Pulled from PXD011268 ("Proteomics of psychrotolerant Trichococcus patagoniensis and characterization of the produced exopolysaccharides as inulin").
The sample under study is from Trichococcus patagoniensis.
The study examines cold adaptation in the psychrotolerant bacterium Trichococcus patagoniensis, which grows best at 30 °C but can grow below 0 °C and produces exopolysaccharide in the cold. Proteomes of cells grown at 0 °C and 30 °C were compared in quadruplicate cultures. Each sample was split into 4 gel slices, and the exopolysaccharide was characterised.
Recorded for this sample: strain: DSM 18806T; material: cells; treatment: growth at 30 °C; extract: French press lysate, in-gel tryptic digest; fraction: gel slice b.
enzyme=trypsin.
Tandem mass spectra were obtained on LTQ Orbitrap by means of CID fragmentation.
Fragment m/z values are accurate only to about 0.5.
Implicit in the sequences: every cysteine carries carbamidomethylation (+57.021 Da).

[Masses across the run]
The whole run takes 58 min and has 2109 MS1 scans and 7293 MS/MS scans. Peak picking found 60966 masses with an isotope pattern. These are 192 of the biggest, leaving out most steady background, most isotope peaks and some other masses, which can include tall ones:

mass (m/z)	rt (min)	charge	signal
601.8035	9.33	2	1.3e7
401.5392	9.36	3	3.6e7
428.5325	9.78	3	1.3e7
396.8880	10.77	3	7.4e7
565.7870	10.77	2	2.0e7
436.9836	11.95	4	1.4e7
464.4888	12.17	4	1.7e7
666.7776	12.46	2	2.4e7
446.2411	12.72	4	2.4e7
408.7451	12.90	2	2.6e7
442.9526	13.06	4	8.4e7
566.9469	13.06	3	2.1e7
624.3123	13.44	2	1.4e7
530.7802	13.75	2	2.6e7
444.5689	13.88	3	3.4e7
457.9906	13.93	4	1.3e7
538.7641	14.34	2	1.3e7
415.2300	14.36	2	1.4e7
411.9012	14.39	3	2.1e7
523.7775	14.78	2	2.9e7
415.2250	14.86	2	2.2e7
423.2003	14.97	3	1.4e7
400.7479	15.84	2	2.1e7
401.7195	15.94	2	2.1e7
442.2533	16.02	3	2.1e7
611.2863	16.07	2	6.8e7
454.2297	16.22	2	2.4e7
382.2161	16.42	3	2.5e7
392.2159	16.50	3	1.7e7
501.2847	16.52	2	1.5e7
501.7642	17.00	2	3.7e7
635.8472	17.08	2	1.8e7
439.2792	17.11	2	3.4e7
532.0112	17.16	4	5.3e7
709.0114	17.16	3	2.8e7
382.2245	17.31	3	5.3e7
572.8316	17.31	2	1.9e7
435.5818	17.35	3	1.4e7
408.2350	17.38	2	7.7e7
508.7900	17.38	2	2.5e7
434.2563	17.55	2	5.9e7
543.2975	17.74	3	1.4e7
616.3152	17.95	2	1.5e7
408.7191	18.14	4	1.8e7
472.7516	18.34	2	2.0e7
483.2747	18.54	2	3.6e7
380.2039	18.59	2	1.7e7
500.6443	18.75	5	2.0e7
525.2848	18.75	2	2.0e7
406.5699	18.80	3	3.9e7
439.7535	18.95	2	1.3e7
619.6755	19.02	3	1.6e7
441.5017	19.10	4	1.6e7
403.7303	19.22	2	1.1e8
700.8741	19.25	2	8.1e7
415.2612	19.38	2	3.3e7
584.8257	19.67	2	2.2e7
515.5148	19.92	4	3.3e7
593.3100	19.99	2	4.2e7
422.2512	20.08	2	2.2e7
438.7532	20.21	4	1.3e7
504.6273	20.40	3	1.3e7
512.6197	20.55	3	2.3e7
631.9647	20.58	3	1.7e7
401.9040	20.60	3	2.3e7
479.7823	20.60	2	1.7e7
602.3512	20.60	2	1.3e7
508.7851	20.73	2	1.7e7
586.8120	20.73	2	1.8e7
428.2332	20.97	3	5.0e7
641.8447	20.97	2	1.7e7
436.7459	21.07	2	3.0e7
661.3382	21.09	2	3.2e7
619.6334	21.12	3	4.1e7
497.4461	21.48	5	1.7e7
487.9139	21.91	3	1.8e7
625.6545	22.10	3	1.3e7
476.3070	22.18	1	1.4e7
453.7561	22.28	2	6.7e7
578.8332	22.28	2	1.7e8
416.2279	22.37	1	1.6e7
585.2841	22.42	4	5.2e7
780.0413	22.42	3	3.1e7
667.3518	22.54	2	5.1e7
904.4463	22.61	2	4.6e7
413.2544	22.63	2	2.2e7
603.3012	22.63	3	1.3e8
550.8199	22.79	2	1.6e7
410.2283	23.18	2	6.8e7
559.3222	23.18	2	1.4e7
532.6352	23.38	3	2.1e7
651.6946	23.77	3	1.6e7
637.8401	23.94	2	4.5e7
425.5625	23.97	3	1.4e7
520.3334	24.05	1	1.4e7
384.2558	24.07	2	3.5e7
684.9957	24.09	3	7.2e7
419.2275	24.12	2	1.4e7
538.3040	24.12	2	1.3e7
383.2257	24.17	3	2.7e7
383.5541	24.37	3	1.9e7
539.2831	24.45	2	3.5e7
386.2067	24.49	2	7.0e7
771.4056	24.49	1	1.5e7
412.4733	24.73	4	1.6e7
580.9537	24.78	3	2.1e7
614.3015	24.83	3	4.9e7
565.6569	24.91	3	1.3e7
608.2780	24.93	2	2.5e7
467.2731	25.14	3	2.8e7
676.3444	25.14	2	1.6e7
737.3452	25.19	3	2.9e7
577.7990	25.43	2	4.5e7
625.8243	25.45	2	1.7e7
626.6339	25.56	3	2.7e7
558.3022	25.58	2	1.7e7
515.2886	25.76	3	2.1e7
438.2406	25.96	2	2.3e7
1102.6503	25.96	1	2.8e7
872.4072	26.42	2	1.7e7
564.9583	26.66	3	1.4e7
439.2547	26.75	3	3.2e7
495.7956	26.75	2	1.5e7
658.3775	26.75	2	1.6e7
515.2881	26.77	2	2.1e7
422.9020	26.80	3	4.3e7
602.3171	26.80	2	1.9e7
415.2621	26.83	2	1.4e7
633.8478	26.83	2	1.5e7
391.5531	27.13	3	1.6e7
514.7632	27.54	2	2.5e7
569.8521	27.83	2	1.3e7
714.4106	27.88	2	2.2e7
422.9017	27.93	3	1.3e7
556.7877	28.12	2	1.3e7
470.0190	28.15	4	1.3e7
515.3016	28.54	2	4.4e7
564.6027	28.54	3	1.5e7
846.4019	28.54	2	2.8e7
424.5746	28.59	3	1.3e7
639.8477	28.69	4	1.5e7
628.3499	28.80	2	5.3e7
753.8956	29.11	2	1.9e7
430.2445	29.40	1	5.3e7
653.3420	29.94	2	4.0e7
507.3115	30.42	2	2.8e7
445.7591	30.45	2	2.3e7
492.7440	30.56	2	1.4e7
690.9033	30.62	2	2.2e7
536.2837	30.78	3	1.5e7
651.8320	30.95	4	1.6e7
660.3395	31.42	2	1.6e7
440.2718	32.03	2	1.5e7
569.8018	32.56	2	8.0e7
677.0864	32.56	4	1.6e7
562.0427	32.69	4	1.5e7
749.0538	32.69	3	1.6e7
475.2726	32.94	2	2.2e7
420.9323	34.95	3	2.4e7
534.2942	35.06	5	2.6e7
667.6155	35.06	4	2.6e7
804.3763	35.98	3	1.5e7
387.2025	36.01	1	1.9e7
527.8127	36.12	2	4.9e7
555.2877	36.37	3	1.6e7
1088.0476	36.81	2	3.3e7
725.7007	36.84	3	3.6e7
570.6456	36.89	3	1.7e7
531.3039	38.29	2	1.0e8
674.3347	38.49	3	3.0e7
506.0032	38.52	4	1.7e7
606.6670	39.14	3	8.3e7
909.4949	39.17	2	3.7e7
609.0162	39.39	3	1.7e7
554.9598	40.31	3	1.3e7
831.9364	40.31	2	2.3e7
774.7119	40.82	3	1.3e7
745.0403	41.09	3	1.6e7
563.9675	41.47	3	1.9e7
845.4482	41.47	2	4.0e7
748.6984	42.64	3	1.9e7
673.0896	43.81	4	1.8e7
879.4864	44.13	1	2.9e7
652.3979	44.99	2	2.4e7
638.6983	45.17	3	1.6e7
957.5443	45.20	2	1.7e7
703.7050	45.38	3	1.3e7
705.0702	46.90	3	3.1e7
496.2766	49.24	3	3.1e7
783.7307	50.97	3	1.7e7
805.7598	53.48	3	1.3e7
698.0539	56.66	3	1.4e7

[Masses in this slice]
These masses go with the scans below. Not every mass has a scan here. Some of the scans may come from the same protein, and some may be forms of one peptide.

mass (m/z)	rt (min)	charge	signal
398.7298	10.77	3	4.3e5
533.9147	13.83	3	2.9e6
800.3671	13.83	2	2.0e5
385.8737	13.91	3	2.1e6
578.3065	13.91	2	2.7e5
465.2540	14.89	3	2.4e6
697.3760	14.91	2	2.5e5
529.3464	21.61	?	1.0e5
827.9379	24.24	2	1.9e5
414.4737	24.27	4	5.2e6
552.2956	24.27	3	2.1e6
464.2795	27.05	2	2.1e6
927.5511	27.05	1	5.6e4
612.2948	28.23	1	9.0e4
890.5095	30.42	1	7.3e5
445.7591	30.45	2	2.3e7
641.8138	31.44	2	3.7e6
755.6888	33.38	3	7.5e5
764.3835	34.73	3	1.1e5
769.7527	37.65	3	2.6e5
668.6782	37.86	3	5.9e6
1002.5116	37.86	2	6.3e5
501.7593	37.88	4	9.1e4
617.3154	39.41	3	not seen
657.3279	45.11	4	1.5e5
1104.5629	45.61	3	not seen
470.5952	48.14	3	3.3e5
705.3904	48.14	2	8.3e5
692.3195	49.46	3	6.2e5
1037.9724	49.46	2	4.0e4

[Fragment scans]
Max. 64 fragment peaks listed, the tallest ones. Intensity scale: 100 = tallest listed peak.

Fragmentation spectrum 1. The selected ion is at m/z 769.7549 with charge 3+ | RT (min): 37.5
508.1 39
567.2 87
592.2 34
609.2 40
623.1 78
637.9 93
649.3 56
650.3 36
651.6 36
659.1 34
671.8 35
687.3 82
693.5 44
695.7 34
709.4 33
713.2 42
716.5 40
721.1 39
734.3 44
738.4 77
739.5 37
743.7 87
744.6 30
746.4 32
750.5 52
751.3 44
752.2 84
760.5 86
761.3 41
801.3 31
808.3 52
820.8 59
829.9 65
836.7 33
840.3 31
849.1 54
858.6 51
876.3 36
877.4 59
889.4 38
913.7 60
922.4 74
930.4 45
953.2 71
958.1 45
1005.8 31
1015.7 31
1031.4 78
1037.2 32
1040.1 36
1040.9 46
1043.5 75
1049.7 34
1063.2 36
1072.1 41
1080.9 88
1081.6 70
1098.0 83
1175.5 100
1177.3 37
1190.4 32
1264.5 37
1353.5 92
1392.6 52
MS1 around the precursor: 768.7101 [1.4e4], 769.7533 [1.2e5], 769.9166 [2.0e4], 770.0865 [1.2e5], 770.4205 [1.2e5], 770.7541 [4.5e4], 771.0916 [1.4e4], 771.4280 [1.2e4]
Best candidate: TAELINHPEVAVVLATGGAAM[+15.9949]VK
Estimated probability: 0.99
Not ruled out: none found
Annotation:
1175.5 b_11+
637.9 b_12++
1080.9 b_22++
687.3 b_13++
1031.4 b_21++
922.4 b_19++
829.9 b_16++
649.3 y_7+
750.5 y_8+
858.6 b_17++
958.1 b_20++
716.5 y_15++
876.3 b_8+
592.2 y_6+

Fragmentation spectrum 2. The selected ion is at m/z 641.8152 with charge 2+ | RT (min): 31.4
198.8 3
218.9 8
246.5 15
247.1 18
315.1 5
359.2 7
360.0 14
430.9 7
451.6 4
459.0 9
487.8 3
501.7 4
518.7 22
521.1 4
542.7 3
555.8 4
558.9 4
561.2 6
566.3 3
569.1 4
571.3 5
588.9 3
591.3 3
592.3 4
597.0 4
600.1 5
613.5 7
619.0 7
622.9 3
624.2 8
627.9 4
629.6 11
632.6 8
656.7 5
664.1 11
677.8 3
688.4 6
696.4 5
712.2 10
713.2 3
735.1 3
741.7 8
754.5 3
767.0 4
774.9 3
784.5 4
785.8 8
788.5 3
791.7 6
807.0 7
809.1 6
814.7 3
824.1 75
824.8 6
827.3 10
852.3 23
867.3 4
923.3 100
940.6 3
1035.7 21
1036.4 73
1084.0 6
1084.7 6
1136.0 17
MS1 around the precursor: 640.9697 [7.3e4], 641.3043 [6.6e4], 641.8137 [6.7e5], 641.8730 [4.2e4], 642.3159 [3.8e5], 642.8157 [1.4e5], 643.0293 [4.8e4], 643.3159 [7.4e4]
Best candidate: VFIVCDDGMVK
Estimated probability: 0.99
Not ruled out: none found
Annotation:
923.3 y_8+
824.1 y_7+
1036.4 y_9+
518.7 y_9++
247.1 b_2+
1136.0 b_10+
360.0 b_3+
664.1 y_6+
459.0 b_4+
632.6 precursor-H2O++
218.9 a_2+
807.0 y_7-NH3+
619.0 b_5+

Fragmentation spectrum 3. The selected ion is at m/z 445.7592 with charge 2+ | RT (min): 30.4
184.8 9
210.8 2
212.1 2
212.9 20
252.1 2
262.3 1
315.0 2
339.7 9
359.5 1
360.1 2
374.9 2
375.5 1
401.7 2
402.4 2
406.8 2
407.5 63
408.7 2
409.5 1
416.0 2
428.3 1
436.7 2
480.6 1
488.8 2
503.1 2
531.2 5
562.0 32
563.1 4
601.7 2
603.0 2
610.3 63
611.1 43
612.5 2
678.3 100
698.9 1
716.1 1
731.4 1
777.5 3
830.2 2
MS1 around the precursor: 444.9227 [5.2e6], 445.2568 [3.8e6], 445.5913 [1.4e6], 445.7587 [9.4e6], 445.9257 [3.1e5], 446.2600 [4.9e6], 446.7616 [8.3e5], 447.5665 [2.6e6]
Best candidate: LVFENLR
Estimated probability: 0.99
Not ruled out: none found
Annotation:
678.3 y_5+
212.9 b_2+
184.8 a_2+
339.7 y_5++
531.2 y_4+
777.5 y_6+
402.4 y_3+

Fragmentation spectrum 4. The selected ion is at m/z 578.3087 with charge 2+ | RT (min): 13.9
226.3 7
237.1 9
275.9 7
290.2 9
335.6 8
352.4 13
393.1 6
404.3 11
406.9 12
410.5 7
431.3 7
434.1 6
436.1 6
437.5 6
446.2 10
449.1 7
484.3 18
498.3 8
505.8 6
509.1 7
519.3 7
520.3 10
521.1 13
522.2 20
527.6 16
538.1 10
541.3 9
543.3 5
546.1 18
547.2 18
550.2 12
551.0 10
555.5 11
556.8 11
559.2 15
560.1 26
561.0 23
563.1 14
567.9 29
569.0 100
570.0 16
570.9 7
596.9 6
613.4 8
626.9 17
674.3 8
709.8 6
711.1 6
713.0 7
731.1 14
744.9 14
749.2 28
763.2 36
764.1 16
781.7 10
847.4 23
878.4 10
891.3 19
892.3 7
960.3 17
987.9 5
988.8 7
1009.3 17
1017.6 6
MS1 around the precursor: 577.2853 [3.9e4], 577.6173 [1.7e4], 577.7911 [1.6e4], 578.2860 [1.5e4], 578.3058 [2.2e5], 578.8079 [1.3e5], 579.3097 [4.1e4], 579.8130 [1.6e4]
Best candidate: TYKIKDMEK
Estimated probability: 0.99
Not ruled out: none found
Annotation:
569.0 precursor-H2O++
763.2 y_6+
749.2 b_6+
522.2 y_4+
891.3 y_7+
1009.3 b_8+
764.1 y_6+ isotope
527.6 y_8++
406.9 y_3+
446.2 y_7++
892.3 y_7+ isotope
275.9 y_2+
393.1 b_3+

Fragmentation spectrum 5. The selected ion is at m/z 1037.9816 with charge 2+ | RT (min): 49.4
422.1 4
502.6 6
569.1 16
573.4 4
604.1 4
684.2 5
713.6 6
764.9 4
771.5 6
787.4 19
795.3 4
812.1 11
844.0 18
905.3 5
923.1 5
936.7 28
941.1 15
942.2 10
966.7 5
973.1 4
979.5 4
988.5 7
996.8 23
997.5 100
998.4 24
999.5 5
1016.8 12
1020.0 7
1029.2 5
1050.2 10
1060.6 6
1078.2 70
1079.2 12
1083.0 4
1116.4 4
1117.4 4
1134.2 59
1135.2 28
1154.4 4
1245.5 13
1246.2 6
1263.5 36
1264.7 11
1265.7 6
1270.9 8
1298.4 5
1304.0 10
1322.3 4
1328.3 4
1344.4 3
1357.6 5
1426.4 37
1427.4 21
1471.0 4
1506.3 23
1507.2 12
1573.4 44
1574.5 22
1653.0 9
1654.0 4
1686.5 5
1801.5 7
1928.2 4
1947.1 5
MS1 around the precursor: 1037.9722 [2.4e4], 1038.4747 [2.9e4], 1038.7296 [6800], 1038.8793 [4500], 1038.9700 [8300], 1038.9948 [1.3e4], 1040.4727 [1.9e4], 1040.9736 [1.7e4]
Best candidate: AMWLFYEHPESDFFGAK
Estimated probability: 0.99
Not ruled out: none found
Annotation:
997.5 y_9+
1078.2 b_8+
1134.2 y_10+
1573.4 y_13+
1426.4 y_12+
1263.5 y_11+
1135.2 y_10+ isotope
936.7 y_15++
998.4 y_9+ isotope
1506.3 b_12+
1574.5 y_13+ isotope
1427.4 y_12+ isotope
787.4 y_13++
844.0 y_14++
569.1 y_5+
941.1 b_7+
1507.2 b_12+ isotope
1079.2 b_8+ isotope
1264.7 y_11+ isotope
812.1 b_6+
1050.2 a_8+
942.2 b_7+ isotope
713.6 y_12++
1246.2 y_11-NH3+
923.1 b_7-H2O+
684.2 y_6+
1686.5 y_14+
422.1 y_4+
1116.4 y_10-H2O+

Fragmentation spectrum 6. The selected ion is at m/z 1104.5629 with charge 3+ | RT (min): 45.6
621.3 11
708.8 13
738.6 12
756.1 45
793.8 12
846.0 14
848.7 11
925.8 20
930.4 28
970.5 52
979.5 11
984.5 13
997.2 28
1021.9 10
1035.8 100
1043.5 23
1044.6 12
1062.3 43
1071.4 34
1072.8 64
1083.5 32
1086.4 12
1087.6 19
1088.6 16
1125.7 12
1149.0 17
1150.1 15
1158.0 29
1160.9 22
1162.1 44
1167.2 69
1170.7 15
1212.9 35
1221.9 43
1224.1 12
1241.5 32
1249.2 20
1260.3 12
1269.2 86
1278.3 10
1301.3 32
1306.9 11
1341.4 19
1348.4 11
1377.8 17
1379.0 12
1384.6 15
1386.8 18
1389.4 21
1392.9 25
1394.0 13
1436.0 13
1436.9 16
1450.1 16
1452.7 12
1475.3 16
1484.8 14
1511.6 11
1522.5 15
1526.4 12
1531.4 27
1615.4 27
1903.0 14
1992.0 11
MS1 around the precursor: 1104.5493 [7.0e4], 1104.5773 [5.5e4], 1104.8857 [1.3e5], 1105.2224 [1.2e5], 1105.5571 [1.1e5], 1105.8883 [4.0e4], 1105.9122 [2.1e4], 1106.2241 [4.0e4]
Best candidate: VLINSPSSQAGIGDLYNNNIASLTLGCGSYGR
Estimated probability: 0.90
Not ruled out: none found
Annotation:
1035.8 b_20++
1072.8 y_20++
970.5 y_9+ or b_19-H2O++
756.1 y_7+
1062.3 b_21-H2O++
1221.9 b_24++
1212.9 b_24-H2O++
1071.4 b_21++
1301.3 y_25++
1241.5 y_12+
1083.5 y_10+
1158.0 y_22++
930.4 y_17++
1392.9 y_27++
1149.0 y_22-H2O++
1436.9 y_28++
1450.1 b_29-H2O++
1452.7 b_15+
621.3 y_12++
1306.9 b_26++
979.5 b_19++ or b_10-H2O+
848.7 y_16++

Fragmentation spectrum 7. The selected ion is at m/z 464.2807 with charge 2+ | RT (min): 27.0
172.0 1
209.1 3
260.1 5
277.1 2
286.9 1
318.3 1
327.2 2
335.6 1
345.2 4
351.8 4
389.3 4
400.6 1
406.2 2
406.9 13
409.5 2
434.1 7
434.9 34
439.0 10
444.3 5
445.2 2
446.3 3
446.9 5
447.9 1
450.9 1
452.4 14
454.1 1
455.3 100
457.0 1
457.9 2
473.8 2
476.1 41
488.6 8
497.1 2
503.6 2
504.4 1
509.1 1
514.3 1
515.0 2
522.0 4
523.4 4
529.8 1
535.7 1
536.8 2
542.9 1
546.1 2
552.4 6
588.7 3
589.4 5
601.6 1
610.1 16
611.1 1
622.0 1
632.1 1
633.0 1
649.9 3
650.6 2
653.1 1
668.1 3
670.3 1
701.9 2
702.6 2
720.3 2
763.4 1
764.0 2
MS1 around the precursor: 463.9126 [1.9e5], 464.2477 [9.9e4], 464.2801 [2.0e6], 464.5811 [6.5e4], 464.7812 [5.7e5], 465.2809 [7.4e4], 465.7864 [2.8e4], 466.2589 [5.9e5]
Best candidate: QPLISELK
Estimated probability: 0.99
Not ruled out: none found
Annotation:
455.3 precursor-H2O++
476.1 y_4+
452.4 b_4+
589.4 y_5+
260.1 y_2+
389.3 y_3+
351.8 y_6++
209.1 b_2-NH3+
702.6 y_6+

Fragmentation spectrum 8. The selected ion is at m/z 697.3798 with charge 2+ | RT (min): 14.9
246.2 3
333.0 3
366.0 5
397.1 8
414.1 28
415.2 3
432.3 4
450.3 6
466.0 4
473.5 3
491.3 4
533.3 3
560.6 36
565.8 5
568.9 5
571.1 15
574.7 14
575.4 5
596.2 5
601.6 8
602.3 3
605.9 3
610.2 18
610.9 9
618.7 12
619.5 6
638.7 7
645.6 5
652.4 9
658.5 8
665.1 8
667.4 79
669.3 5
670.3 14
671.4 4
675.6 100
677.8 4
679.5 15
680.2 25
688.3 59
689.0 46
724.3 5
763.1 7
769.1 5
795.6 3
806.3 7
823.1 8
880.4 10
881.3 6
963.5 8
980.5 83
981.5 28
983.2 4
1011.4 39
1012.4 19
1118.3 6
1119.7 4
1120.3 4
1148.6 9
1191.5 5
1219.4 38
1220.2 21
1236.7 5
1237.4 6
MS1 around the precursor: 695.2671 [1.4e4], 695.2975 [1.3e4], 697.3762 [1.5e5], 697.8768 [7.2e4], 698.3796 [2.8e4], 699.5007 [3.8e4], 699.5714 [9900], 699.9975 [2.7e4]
Best candidate: TGVRPNVVGMHAR
Estimated probability: 0.99
Not ruled out: none found
Annotation:
980.5 y_9+
688.3 precursor-H2O++
1011.4 b_10+
1219.4 b_12+
981.5 y_9+ isotope
414.1 b_4+
1012.4 b_10+ isotope
610.2 b_12++
571.1 y_5+
670.3 y_6+
574.7 b_11++
618.7 y_11++
880.4 b_9+
1148.6 b_11+
823.1 b_8+
397.1 b_4-NH3+
963.5 y_9-NH3+
806.3 b_8-NH3+
881.3 b_9+ isotope
568.9 y_10++
366.0 y_3-NH3+
724.3 b_7+
671.4 y_6+ isotope
415.2 b_4+ isotope
246.2 y_2+

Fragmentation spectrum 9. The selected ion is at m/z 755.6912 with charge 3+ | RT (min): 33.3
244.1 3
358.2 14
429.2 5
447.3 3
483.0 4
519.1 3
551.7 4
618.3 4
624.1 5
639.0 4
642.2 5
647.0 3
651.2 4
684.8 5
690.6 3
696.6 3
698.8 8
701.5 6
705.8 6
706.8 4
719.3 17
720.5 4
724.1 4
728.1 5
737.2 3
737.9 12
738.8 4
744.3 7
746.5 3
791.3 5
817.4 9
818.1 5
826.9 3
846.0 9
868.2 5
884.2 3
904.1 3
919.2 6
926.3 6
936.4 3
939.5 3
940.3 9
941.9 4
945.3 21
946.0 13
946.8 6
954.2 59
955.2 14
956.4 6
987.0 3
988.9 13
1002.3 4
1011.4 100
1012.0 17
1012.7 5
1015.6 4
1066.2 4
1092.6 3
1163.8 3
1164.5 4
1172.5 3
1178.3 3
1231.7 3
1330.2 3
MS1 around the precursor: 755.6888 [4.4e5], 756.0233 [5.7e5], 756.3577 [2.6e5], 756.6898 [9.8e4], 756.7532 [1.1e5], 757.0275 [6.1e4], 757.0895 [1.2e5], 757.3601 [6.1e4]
Best candidate: DADRLAELAFEDQCTTANPK
Estimated probability: 0.99
Not ruled out: none found
Annotation:
1011.4 b_18++
954.2 b_17++
945.3 b_17-H2O++
358.2 y_3+
737.9 b_13++
919.2 y_8+
642.2 b_6+
429.2 y_4+
624.1 b_6-H2O+
791.3 y_7+
551.7 b_10++
244.1 y_2+

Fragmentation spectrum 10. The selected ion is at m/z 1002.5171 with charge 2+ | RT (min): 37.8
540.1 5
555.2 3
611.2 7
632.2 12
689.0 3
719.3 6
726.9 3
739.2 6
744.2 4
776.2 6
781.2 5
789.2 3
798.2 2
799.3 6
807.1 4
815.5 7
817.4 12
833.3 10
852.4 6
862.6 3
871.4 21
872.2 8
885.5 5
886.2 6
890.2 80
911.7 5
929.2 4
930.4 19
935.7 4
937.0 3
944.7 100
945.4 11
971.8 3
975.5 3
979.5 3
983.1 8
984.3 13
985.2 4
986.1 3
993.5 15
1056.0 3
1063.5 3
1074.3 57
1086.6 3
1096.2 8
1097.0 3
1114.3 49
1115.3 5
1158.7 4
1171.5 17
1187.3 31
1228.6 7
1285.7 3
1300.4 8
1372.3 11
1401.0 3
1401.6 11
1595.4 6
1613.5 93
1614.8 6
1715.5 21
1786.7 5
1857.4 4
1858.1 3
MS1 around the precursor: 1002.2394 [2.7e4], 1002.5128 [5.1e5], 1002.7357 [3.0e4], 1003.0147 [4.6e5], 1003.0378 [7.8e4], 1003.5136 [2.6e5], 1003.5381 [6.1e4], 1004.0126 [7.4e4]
Best candidate: DFKPDTIIAIGGGSPMDAAK
Estimated probability: 0.99
Not ruled out: none found
Annotation:
944.7 y_19++
1613.5 y_17+
890.2 y_10+
1074.3 y_12+
1114.3 b_10+
1187.3 y_13+
1715.5 b_17+
871.4 y_18++
930.4 b_8+
1171.5 b_11+
993.5 precursor-H2O++
984.3 b_9-NH3+
632.2 y_6+
817.4 b_7+
1372.3 b_14+
1401.6 y_15+
833.3 y_9+
1300.4 y_14+
1096.2 b_10-H2O+
1228.6 b_12+
799.3 b_7-H2O+
776.2 y_8+
719.3 y_7+
1115.3 b_10+ isotope
1786.7 b_18+
1285.7 b_13+
789.2 a_7+

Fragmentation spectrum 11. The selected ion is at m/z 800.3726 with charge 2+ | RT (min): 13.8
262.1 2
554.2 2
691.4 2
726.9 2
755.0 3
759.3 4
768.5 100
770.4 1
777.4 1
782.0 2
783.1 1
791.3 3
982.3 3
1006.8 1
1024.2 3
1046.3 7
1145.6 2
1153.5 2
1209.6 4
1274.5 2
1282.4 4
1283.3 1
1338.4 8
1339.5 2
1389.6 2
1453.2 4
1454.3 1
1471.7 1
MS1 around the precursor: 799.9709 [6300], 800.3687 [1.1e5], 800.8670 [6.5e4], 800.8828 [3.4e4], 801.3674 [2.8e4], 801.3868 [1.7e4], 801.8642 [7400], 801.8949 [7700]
Best candidate: M[+15.9949]AVEETGRGVYEDK
Estimated probability: 0.99
Not ruled out: none found
Annotation:
1338.4 b_12+
1046.3 b_10+
1453.2 b_13+
1209.6 b_11+
1282.4 y_11+
791.3 precursor-H2O++
1024.2 y_9+
262.1 y_2+
726.9 y_13++
554.2 y_4+
1339.5 b_12+ isotope
1454.3 b_13+ isotope
1283.3 y_11+ isotope

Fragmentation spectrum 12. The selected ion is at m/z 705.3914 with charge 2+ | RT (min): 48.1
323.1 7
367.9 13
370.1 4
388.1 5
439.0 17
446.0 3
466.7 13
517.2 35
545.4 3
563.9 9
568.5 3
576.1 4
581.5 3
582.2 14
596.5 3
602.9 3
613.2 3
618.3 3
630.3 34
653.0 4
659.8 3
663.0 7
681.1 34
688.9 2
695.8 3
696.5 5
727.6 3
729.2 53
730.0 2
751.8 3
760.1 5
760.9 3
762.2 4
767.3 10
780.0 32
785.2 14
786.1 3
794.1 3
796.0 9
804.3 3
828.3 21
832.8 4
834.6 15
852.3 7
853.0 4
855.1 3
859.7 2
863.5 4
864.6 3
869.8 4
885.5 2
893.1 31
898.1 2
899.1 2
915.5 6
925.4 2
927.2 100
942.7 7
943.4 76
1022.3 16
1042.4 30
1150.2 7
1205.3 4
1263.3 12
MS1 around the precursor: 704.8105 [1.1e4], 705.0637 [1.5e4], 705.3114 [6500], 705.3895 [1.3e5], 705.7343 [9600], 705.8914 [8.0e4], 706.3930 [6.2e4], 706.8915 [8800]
Best candidate: FGYVDVVIEQLK
Estimated probability: 0.99
Not ruled out: none found
Annotation:
943.4 y_8+
729.2 y_6+
517.2 y_4+
630.3 y_5+
681.1 b_6+
780.0 b_7+
893.1 b_8+
1042.4 y_9+
828.3 y_7+
439.0 a_4+
1022.3 b_9+
582.2 b_5+
367.9 b_3+
1263.3 b_11+
563.9 b_5-H2O+
388.1 y_3+
762.2 b_7-H2O+
370.1 y_3-H2O+
613.2 y_5-NH3+
925.4 y_8-H2O+

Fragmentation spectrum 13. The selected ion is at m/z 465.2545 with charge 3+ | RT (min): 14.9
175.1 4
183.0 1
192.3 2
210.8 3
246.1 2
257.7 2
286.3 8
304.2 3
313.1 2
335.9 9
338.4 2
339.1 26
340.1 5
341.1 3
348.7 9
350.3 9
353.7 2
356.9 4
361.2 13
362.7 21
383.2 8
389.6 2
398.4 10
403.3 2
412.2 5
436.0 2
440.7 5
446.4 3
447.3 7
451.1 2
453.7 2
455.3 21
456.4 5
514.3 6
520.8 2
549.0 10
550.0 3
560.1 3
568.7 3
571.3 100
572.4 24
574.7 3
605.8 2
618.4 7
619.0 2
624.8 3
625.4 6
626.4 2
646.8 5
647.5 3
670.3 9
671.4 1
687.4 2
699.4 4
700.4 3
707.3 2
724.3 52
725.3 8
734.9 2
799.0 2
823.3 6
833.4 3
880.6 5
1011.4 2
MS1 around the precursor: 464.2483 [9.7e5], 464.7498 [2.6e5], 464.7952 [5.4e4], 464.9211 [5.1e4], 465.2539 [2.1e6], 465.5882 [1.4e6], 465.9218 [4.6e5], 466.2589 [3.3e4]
The same neutral mass as scan 8, in a different charge state and at about the same time. Recurring here: scan 8's b_7+, b_8+, b_9+, y_5+, y_6+ and y_11++.
Best candidate: TGVRPNVVGMHAR
Estimated probability: 0.99
Not ruled out: none found
Annotation:
571.3 y_5+
724.3 b_7+
572.4 y_5+ isotope
362.7 b_7++
670.3 y_6+
335.9 y_6++
286.3 y_5++
383.2 y_3+
725.3 b_7+ isotope
618.4 y_11++
625.4 b_6+
514.3 y_4+
823.3 b_8+
880.6 b_9+
646.8 y_12++
440.7 b_9++
412.2 b_8++
175.1 y_1+
626.4 b_6+ isotope
671.4 y_6+ isotope

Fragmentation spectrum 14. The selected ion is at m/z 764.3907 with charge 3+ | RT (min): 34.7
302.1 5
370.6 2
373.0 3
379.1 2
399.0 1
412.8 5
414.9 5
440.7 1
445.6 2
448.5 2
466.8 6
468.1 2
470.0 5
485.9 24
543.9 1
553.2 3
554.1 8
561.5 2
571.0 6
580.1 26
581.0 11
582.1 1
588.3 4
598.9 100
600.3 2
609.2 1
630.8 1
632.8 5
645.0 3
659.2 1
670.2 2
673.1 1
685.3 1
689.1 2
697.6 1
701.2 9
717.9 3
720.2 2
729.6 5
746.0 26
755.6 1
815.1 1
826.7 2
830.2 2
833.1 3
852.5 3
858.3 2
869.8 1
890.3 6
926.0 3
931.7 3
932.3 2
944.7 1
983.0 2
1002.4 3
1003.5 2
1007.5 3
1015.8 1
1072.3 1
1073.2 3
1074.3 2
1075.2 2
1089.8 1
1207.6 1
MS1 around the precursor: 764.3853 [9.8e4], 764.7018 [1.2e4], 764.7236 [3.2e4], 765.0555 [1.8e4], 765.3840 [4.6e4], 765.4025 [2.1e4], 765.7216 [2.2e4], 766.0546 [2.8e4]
Best candidate: MRDFKPDTIIAIGGGSPMDAAK
Estimated probability: 0.90
Not ruled out: none found
Annotation:
580.1 b_17-H2O+++
833.1 y_9+
645.0 b_11++
1073.2 b_21++
830.2 b_16++

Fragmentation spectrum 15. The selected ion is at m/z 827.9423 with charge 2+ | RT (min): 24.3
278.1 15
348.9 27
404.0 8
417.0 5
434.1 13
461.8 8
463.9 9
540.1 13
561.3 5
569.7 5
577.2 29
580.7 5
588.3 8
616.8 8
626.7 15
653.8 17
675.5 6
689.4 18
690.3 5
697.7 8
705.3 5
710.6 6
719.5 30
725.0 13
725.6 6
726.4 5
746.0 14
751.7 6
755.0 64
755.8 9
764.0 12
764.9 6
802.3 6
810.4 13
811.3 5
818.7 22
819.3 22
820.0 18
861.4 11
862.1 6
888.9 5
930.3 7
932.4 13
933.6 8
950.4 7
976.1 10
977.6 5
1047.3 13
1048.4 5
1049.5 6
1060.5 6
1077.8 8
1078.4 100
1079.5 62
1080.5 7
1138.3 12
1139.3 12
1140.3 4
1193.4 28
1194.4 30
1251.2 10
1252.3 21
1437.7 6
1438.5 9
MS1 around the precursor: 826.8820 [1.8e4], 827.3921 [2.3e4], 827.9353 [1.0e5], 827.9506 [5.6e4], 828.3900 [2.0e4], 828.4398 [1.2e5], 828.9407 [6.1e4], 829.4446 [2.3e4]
Best candidate: YNAIDPQKHALWAK
Estimated probability: 0.99
Not ruled out: none found
Annotation:
1078.4 y_9+
755.0 b_13++
1079.5 y_9+ isotope
719.5 b_12++
577.2 b_5+
1193.4 y_10+
348.9 b_3+
818.7 precursor-H2O++
689.4 y_12++
653.8 y_11++
278.1 b_2+
725.0 y_6+
540.1 y_9++
434.1 a_4+
1138.3 b_10+
461.8 b_4+
588.3 y_5+
404.0 y_3+
930.3 b_8+
1060.5 y_9-H2O+
1049.5 b_9-H2O+
1437.7 b_12+
802.3 b_7+
569.7 b_10++

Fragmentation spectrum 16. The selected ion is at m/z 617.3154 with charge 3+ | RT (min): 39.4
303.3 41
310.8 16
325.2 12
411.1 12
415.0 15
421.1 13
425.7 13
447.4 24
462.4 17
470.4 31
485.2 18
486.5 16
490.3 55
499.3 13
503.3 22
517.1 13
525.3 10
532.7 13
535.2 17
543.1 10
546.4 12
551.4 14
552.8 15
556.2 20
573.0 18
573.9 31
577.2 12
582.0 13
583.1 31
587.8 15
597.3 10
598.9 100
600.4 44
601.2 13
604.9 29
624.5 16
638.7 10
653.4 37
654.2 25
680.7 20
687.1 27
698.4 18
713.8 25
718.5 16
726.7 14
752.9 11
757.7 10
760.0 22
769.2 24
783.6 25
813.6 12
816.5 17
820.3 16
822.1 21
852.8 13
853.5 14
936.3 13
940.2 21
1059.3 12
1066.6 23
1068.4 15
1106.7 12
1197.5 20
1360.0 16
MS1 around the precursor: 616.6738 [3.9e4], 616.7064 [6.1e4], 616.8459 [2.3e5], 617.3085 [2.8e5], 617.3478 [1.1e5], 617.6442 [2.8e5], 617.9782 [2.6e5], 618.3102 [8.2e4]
Best candidate: M[+15.9949]LIAELPGVGAEYPMSR
Estimated probability: 0.99
Not ruled out: none found
Annotation:
598.9 b_12++
490.3 y_4+ or b_10-H2O++
653.4 y_5+
470.4 b_9++
687.1 b_6+
1066.6 y_10+
680.7 b_13++
1197.5 b_12+
556.2 b_5-H2O+
1068.4 b_11+
421.1 b_8++
499.3 b_10++
582.0 y_11++
638.7 y_12++

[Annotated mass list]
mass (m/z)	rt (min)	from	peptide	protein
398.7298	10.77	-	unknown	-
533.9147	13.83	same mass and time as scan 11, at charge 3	M[+15.9949]AVEETGRGVYEDK	Aldehyde-alcohol dehydrogenase (A0A2T5I843)
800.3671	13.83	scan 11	M[+15.9949]AVEETGRGVYEDK	Aldehyde-alcohol dehydrogenase (A0A2T5I843)
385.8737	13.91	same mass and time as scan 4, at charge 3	TYKIKDMEK	Aldehyde-alcohol dehydrogenase (A0A2T5I843)
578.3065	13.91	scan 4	TYKIKDMEK	Aldehyde-alcohol dehydrogenase (A0A2T5I843)
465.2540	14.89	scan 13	TGVRPNVVGMHAR	Aldehyde-alcohol dehydrogenase (A0A2T5I843)
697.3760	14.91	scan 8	TGVRPNVVGMHAR	Aldehyde-alcohol dehydrogenase (A0A2T5I843)
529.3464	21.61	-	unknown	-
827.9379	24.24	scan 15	YNAIDPQKHALWAK	Aldehyde-alcohol dehydrogenase (A0A2T5I843)
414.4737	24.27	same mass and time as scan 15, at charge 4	YNAIDPQKHALWAK	Aldehyde-alcohol dehydrogenase (A0A2T5I843)
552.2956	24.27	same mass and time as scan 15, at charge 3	YNAIDPQKHALWAK	Aldehyde-alcohol dehydrogenase (A0A2T5I843)
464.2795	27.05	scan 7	QPLISELK	Aldehyde-alcohol dehydrogenase (A0A2T5I843)
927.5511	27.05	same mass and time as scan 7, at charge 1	QPLISELK	Aldehyde-alcohol dehydrogenase (A0A2T5I843)
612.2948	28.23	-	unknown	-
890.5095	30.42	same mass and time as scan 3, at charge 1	LVFENLR	Aldehyde-alcohol dehydrogenase (A0A2T5I843)
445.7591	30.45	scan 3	LVFENLR	Aldehyde-alcohol dehydrogenase (A0A2T5I843)
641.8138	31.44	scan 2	VFIVCDDGMVK	Aldehyde-alcohol dehydrogenase (A0A2T5I843)
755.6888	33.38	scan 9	DADRLAELAFEDQCTTANPK	Aldehyde-alcohol dehydrogenase (A0A2T5I843)
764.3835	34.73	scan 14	MRDFKPDTIIAIGGGSPMDAAK	Aldehyde-alcohol dehydrogenase (A0A2T5I843)
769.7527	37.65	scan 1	TAELINHPEVAVVLATGGAAM[+15.9949]VK	Aldehyde-alcohol dehydrogenase (A0A2T5I843)
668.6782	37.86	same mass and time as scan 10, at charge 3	DFKPDTIIAIGGGSPMDAAK	Aldehyde-alcohol dehydrogenase (A0A2T5I843)
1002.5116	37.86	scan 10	DFKPDTIIAIGGGSPMDAAK	Aldehyde-alcohol dehydrogenase (A0A2T5I843)
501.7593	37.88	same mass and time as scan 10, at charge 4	DFKPDTIIAIGGGSPMDAAK	Aldehyde-alcohol dehydrogenase (A0A2T5I843)
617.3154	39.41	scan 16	M[+15.9949]LIAELPGVGAEYPMSR	Aldehyde-alcohol dehydrogenase (A0A2T5I843)
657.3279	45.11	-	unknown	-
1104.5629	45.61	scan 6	VLINSPSSQAGIGDLYNNNIASLTLGCGSYGR	Aldehyde-alcohol dehydrogenase (A0A2T5I843)
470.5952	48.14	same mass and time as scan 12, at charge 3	FGYVDVVIEQLK	Aldehyde-alcohol dehydrogenase (A0A2T5I843)
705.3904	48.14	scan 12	FGYVDVVIEQLK	Aldehyde-alcohol dehydrogenase (A0A2T5I843)
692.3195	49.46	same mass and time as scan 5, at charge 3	AMWLFYEHPESDFFGAK	Aldehyde-alcohol dehydrogenase (A0A2T5I843)
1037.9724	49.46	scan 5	AMWLFYEHPESDFFGAK	Aldehyde-alcohol dehydrogenase (A0A2T5I843)

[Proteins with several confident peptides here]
- Scans 1, 2, 3, 4, 5, 6, 7, 8, 9, 10, 11, 12, 13, 14, 15 and 16: 15 peptides of Aldehyde-alcohol dehydrogenase (C8U37_1337, A0A2T5I843). These scans cover residues 64-77, 190-212, 304-316, 332-348, 405-436, 489-511, 541-579, 589-597, 689-695, 757-770 and 831-858 of its 867 residues.